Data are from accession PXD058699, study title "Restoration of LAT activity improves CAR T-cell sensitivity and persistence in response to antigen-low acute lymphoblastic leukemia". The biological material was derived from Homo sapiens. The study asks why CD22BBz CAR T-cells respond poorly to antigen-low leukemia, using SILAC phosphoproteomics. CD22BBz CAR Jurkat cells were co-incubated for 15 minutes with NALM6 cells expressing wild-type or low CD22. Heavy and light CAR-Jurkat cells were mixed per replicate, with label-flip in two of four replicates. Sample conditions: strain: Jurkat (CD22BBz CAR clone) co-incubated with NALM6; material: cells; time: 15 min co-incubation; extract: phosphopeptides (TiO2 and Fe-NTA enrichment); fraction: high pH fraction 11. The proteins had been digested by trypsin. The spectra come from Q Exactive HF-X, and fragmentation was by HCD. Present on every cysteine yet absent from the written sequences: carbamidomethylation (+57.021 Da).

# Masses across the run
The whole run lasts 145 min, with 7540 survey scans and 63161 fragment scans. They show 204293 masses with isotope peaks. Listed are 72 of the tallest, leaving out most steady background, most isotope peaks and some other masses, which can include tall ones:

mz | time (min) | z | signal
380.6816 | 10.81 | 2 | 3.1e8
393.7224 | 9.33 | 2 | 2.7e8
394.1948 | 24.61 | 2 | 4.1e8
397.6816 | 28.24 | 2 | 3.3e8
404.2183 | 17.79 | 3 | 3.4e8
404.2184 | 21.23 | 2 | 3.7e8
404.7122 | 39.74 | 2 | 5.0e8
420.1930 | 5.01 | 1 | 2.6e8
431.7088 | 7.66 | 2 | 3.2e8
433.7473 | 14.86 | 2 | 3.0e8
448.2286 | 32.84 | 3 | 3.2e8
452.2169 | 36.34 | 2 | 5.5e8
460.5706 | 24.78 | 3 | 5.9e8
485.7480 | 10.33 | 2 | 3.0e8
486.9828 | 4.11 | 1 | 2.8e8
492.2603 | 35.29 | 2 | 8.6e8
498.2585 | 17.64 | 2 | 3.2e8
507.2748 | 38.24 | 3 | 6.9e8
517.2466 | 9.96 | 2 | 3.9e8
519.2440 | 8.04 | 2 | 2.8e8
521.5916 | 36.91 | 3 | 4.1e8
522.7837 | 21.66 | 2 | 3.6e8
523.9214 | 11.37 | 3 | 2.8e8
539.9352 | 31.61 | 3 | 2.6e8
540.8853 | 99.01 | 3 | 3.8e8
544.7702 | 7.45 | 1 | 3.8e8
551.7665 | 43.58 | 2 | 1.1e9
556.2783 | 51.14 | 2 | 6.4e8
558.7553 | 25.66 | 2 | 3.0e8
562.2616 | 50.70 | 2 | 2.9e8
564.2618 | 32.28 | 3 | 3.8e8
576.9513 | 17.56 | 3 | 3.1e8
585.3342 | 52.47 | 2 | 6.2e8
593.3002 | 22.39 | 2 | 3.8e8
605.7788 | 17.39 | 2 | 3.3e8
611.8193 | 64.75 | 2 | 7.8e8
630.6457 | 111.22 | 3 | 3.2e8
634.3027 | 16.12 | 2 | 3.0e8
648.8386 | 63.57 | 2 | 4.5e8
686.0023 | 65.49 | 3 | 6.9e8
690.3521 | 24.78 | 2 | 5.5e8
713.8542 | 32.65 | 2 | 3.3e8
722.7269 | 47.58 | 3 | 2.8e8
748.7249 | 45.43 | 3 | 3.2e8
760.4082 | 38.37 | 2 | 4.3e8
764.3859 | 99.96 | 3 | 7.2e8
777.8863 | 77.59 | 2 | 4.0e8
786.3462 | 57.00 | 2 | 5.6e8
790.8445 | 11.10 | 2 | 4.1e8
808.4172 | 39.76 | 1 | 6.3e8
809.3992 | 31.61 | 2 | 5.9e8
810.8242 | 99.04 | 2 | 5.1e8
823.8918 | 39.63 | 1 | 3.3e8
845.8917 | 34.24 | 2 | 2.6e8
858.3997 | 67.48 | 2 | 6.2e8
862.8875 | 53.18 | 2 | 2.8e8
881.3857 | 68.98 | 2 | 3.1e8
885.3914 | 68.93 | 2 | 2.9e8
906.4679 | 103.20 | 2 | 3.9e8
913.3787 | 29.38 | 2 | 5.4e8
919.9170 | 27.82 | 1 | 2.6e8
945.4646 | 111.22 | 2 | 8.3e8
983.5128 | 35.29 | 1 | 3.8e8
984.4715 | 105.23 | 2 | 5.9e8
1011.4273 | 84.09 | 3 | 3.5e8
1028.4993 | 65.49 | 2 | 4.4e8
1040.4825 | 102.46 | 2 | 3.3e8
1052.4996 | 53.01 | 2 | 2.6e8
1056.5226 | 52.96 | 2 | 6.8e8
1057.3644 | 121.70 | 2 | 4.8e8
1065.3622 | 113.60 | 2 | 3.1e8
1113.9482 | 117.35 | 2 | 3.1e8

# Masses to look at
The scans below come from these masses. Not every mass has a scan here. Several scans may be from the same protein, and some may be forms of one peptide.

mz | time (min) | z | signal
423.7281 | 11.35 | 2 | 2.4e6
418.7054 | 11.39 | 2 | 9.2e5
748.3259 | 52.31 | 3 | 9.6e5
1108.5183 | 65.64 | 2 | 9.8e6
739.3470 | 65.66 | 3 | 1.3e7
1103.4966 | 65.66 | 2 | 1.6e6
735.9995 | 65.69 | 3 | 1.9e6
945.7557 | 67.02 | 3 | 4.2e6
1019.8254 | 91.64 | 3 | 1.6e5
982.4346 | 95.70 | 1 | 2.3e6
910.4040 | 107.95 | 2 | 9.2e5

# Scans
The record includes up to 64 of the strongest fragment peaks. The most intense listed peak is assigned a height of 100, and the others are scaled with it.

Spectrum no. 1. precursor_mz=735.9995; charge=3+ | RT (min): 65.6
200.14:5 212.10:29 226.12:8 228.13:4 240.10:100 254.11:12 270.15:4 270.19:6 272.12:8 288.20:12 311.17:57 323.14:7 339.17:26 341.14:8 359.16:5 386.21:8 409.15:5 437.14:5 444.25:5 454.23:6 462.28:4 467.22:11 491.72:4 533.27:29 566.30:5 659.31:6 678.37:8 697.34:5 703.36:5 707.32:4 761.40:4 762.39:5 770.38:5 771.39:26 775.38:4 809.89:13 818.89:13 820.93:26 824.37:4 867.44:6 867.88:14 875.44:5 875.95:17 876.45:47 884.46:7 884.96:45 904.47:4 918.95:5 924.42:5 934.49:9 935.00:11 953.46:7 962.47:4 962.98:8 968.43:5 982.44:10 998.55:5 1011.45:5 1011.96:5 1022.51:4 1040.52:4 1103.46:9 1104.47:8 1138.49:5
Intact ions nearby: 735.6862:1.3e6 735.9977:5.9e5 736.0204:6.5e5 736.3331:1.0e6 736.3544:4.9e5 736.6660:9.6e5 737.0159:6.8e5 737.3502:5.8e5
Sequence: SPSSLSANIISS(ph)PKGS(ph)PSSSR
P(correct): 65%
Not ruled out: SPSSLSANIIS(ph)SPKGS(ph)PSSSR, probability 20%
Positional isomers that this scan does not fully resolve.
From: Ubiquitin carboxyl-terminal hydrolase 32 (USP32, Q8NFA0)
Labelled peaks (top candidate): y5 (533.27), y9 (982.44), y9++ (491.72), y15++ (824.37), y16++ (867.88), y17++ (924.42), y19++ (1011.45), b3 (272.12), b4 (359.16), y7-H3PO4 (659.31), y9-H3PO4 (884.46), y11-H3PO4 (1138.49), y15-H3PO4++ (775.38), y16-H3PO4++ (818.89), y17-H3PO4++ (875.44), y18-H3PO4++ (918.95), y19-H3PO4++ (962.47), b3-H2O (254.11), b4-H2O (341.14), b5-H2O (454.23), b11-NH3 (1040.52), internal LSAN (386.21)

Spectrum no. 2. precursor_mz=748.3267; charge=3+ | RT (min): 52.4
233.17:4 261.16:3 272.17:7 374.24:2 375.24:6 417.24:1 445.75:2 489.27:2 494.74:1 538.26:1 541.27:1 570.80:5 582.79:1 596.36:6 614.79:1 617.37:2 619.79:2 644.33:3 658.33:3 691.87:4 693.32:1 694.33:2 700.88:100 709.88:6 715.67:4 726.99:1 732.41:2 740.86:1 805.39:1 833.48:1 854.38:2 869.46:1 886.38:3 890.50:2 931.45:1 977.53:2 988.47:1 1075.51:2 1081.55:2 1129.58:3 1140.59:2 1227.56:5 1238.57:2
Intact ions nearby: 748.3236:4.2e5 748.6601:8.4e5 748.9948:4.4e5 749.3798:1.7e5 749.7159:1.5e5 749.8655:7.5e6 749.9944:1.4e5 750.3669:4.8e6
Sequence: K(+4)TAS(ph)PEDSDM(ox)PDHDLEPPR(+6)
P(correct): 75%
Not ruled out: K(+4)T(ph)ASPEDSDM(ox)PDHDLEPPR(+6), probability 10%
Positional isomers that this scan does not fully resolve.
From: E3 ubiquitin-protein ligase UBR5 (UBR5, O95071)
Labelled peaks (top candidate): y3 (375.24), y5 (617.37), y6 (732.41), y7 (869.46), y9 (1081.55), y9++ (541.27), y10++ (614.79), y15++ (886.38), y10-CH4SO++ (582.79), y15-CH4SO++ (854.38), b4-H3PO4 (374.24), precursor-H3PO4+++ (715.67), precursor-CH4SO+++ (726.99)

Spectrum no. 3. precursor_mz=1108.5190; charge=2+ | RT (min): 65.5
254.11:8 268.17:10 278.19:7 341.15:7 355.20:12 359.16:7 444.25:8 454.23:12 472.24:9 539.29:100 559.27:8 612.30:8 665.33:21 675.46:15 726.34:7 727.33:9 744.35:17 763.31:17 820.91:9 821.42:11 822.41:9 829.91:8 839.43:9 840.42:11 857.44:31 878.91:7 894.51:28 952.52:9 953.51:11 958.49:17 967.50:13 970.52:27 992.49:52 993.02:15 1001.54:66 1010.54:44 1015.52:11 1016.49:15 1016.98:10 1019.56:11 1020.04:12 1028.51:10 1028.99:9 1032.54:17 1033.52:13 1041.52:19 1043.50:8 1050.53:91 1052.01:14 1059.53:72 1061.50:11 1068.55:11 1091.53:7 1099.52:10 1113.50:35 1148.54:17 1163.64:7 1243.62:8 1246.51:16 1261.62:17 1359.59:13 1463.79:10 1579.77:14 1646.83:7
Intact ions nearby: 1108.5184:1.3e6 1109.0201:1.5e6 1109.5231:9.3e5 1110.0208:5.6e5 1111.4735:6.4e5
Sequence: SPSSLSANIISS(ph)PK(+4)GS(ph)PSSSR(+6)
P(correct): 99%
From: Ubiquitin carboxyl-terminal hydrolase 32 (USP32, Q8NFA0)
Labelled peaks: y2 (268.17), y3 (355.20), y5 (539.29), y7 (763.31), y9 (992.49), y11 (1246.51), y12 (1359.59), y19++ (1016.49), b4 (359.16), b5 (472.24), b6 (559.27), b8 (744.35), b9 (857.44), b10 (970.52), y7-H3PO4 (665.33), y9-H3PO4 (894.51), y10-H3PO4 (1061.50), y11-H3PO4 (1148.54), y12-H3PO4 (1261.62), y16-H3PO4 (1646.83), y19-H3PO4++ (967.50), b3-H2O (254.11), b4-H2O (341.15), b5-H2O (454.23), b7-H2O (612.30), b8-H2O (726.34), b8-NH3 (727.33), b9-H2O (839.43), b9-NH3 (840.42), b10-H2O (952.52), b10-NH3 (953.51), b16-H3PO4 (1579.77), b17-H2O++ (878.91), a5 (444.25), precursor-H3PO4++ (1059.53), precursor-H2O++ (1099.52)

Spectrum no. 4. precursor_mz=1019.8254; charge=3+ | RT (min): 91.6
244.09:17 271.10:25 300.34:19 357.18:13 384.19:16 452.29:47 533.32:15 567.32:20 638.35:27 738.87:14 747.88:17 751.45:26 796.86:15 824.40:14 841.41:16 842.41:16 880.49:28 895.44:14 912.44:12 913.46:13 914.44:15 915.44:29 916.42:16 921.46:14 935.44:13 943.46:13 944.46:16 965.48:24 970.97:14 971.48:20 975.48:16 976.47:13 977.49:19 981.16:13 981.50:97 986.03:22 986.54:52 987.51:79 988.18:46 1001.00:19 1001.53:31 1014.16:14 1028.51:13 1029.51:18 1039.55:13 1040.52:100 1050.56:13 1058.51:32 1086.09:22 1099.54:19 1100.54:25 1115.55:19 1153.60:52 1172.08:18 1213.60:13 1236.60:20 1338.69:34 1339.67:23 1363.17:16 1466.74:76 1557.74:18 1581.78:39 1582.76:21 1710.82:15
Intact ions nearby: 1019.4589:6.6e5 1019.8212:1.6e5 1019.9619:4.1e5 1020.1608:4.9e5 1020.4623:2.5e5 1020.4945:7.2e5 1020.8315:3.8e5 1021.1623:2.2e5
Sequence: LS(ph)SSK(+4)ENLDASK(+4)ENGAGQICELADALSR(+6)
P(correct): 35%
Not ruled out: LSSS(ph)K(+4)ENLDASK(+4)ENGAGQICELADALSR(+6), probability 30%; LSS(ph)SK(+4)ENLDASK(+4)ENGAGQICELADALSR(+6), probability 25%
Positional isomers that this scan does not fully resolve.
From: Ubiquitin carboxyl-terminal hydrolase 32 (USP32, Q8NFA0)
Labelled peaks (top candidate): y4 (452.29), y5 (567.32), y6 (638.35), y7 (751.45), y8 (880.49), y9 (1040.52), y10 (1153.60), y12 (1338.69), y14 (1466.74), b8 (943.46), b4-H3PO4 (357.18), precursor-NH3+++ (1014.16)

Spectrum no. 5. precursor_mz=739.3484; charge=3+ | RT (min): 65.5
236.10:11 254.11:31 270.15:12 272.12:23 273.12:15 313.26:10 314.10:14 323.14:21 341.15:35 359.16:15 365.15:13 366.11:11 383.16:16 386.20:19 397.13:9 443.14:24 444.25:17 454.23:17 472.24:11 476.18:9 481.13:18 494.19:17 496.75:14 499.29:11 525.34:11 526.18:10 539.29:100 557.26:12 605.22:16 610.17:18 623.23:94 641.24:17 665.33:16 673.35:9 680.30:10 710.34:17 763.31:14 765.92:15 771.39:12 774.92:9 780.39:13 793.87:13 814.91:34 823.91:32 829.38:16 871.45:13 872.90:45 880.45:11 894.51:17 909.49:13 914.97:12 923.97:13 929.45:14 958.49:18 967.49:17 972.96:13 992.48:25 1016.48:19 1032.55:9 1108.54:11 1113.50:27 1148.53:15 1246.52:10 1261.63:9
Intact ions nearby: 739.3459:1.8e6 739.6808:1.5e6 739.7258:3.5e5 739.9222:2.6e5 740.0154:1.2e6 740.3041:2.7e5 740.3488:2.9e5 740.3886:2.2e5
The same neutral mass as scan 3, at another charge and at about the same time. Recurring here: that scan's b4, b5, y5, y7, y9, y11 and y19++.
Sequence: SPSSLSANIISS(ph)PK(+4)GS(ph)PSSSR(+6)
P(correct): 90%
Not ruled out: SPSSLSANIIS(ph)SPK(+4)GS(ph)PSSSR(+6), probability 10%
Positional isomers that this scan does not fully resolve.
From: Ubiquitin carboxyl-terminal hydrolase 32 (USP32, Q8NFA0)
Labelled peaks (top candidate): y5 (539.29), y5++ (270.15), y7 (763.31), y9 (992.48), y9++ (496.75), y11 (1246.52), y12++ (680.30), y14++ (793.87), y15++ (829.38), y16++ (872.90), y17++ (929.45), y18++ (972.96), y19++ (1016.48), y20+++ (710.34), b3 (272.12), b4 (359.16), b5 (472.24), y7-H3PO4 (665.33), y9-H3PO4 (894.51), y11-H3PO4 (1148.53), y12-H3PO4 (1261.63), y15-H3PO4++ (780.39), y16-H3PO4++ (823.91), y17-H3PO4++ (880.45), y18-H3PO4++ (923.97), y19-H3PO4++ (967.49), b3-H2O (254.11), b4-H2O (341.15), b5-H2O (454.23), a5 (444.25), internal SAN (273.12), internal LSAN (386.20)

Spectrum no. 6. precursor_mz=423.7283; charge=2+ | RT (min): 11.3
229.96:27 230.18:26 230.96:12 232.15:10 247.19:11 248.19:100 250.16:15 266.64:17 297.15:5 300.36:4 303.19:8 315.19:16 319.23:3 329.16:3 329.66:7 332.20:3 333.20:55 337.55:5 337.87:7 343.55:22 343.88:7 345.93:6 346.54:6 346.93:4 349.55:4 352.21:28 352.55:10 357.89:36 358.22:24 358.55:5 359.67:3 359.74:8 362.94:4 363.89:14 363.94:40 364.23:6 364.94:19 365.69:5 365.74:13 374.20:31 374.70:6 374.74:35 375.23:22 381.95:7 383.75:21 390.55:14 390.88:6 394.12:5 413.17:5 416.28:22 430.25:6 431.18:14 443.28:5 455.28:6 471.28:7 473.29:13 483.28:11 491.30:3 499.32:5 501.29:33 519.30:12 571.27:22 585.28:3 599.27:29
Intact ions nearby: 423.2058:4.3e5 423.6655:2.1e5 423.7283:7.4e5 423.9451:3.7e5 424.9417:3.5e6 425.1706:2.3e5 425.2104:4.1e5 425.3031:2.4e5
Sequence: R(+6)ST(ph)PAPK(+4)
P(correct): 75%
Not ruled out: R(+6)S(ph)TPAPK(+4), probability 20%
Positional isomers that this scan does not fully resolve.
From: E3 ubiquitin-protein ligase UBR5 (UBR5, O95071)
Labelled peaks (top candidate): y2 (248.19), y3 (319.23), y4 (416.28), b2 (250.16), b3 (431.18), b5 (599.27), y2-H2O (230.18), y5-H3PO4 (499.32), b2-H2O (232.15), b3-H3PO4 (333.20), b3-H2O (413.17), b4-H3PO4 (430.25), b5-H3PO4 (501.29), a5 (571.27), precursor-H3PO4++ (374.74)

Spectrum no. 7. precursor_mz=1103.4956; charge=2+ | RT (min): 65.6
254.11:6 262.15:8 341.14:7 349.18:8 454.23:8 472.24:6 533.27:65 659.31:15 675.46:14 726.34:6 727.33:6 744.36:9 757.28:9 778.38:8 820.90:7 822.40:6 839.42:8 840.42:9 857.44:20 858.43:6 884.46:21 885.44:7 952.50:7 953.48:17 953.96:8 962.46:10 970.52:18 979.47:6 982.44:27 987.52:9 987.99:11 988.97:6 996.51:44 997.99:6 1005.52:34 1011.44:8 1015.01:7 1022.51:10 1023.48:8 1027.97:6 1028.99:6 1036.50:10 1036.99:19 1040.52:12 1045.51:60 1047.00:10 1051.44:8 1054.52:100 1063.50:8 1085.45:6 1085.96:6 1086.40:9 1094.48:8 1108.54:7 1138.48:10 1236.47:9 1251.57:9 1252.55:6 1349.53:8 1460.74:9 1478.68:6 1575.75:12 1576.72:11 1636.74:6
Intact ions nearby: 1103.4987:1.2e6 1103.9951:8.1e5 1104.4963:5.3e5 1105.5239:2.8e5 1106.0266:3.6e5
Relative to scan 5, the neutral mass is about 10.05 Da lighter. Shared peaks include that scan's b5. Moved by the same mass, divided by the ion's charge: scan 5's y9 to 982.44, y11 to 1236.47, y19++ to 1011.44.
Sequence: SPSSLSANIISS(ph)PKGS(ph)PSSSR
P(correct): 98%
From: Ubiquitin carboxyl-terminal hydrolase 32 (USP32, Q8NFA0)
Labelled peaks: y2 (262.15), y3 (349.18), y5 (533.27), y7 (757.28), y9 (982.44), y11 (1236.47), y12 (1349.53), y19++ (1011.44), b5 (472.24), b8 (744.36), b9 (857.44), b10 (970.52), y7-H3PO4 (659.31), y9-H3PO4 (884.46), y10-H3PO4 (1051.44), y11-H3PO4 (1138.48), y12-H3PO4 (1251.57), y14-H3PO4 (1478.68), y16-H3PO4 (1636.74), y19-H3PO4++ (962.46), b3-H2O (254.11), b4-H2O (341.14), b5-H2O (454.23), b8-H2O (726.34), b8-NH3 (727.33), b9-H2O (839.42), b9-NH3 (840.42), b10-H2O (952.50), b10-NH3 (953.48), b11-NH3 (1040.52), b16-H3PO4 (1575.75), precursor-H3PO4++ (1054.52), precursor-H2O++ (1094.48)

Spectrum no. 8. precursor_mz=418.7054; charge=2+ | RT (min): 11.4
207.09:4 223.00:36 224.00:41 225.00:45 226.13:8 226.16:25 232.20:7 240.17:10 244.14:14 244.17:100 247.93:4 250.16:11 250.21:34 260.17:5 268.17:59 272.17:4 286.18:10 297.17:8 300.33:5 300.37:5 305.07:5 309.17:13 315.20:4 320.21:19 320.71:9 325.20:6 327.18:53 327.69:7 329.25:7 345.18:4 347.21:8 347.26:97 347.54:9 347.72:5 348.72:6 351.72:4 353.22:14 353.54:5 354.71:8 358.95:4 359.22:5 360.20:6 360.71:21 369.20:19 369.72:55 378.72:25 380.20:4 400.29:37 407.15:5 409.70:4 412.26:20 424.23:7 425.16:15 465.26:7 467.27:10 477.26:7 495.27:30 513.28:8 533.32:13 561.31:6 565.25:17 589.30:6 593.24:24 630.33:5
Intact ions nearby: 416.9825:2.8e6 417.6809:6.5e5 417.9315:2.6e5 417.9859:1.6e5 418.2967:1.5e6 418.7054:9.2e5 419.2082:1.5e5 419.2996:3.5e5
Sequence: RST(ph)PAPK
P(correct): 70%
Not ruled out: RS(ph)TPAPK, probability 25%
Positional isomers that this scan does not fully resolve.
From: E3 ubiquitin-protein ligase UBR5 (UBR5, O95071)
Labelled peaks (top candidate): y2 (244.17), y3 (315.20), y4 (412.26), b2 (244.14), b3 (425.16), b5 (593.24), y2-H2O (226.16), b2-H2O (226.13), b3-H3PO4 (327.18), b3-H2O (407.15), b4-H3PO4 (424.23), b5-H3PO4 (495.27), a5 (565.25), precursor-H3PO4++ (369.72), precursor-H2O++ (409.70)

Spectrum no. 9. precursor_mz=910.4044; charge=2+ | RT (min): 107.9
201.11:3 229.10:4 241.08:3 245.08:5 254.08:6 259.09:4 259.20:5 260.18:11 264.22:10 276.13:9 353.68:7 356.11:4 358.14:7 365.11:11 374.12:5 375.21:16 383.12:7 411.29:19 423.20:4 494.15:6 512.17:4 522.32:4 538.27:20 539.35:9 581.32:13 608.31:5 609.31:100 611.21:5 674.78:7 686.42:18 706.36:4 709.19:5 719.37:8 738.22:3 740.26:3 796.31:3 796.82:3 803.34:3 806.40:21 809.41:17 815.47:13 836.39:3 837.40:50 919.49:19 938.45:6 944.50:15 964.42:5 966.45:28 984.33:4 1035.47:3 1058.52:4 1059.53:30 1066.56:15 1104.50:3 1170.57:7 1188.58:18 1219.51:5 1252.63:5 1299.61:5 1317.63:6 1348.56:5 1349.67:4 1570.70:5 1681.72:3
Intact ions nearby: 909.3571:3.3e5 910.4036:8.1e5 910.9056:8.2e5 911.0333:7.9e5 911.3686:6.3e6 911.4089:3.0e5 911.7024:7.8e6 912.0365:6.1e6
Sequence: TSDS(ph)PWFLSGSETLGR
P(correct): 55%
Not ruled out: T(ph)SDSPWFLSGSETLGR, probability 20%; TS(ph)DSPWFLSGSETLGR, probability 10%
Positional isomers that this scan does not fully resolve.
From: E3 ubiquitin-protein ligase UBR5 (UBR5, O95071)
Labelled peaks (top candidate): y7 (719.37), y8 (806.40), y9 (919.49), y10 (1066.56), y11 (1252.63), b7-H3PO4 (803.34)

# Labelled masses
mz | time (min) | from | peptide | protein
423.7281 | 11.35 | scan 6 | R(+6)ST(ph)PAPK(+4) (site uncertain) | UBR5
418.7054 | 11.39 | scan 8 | RST(ph)PAPK (site uncertain) | UBR5
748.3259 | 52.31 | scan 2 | K(+4)TAS(ph)PEDSDM(ox)PDHDLEPPR(+6) (site uncertain) | UBR5
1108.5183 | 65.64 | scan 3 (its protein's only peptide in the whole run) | SPSSLSANIISS(ph)PK(+4)GS(ph)PSSSR(+6) | USP32 (rests on one peptide)
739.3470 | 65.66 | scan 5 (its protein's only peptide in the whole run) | SPSSLSANIISS(ph)PK(+4)GS(ph)PSSSR(+6) (site uncertain) | USP32 (rests on one peptide)
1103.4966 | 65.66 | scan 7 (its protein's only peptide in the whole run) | SPSSLSANIISS(ph)PKGS(ph)PSSSR | USP32 (rests on one peptide)
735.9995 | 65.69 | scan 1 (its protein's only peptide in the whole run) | SPSSLSANIISS(ph)PKGS(ph)PSSSR (site uncertain) | USP32 (rests on one peptide)
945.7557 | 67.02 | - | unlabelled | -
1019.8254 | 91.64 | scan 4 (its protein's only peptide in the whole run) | LS(ph)SSK(+4)ENLDASK(+4)ENGAGQICELADALSR(+6) (site uncertain) | USP32 (rests on one peptide)
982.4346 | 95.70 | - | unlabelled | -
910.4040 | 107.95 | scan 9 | TSDS(ph)PWFLSGSETLGR (site uncertain) | UBR5

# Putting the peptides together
- Scans 1, 3, 4, 5 and 7: 2 peptides of Ubiquitin carboxyl-terminal hydrolase 32 (USP32, Q8NFA0). These scans cover residues 1361-1381 and 1420-1447 of its 1604 residues.
- Scans 2, 6, 8 and 9: 3 peptides of E3 ubiquitin-protein ligase UBR5 (UBR5, O95071). These scans cover residues 107-122, 635-641 and 1305-1323 of its 2799 residues.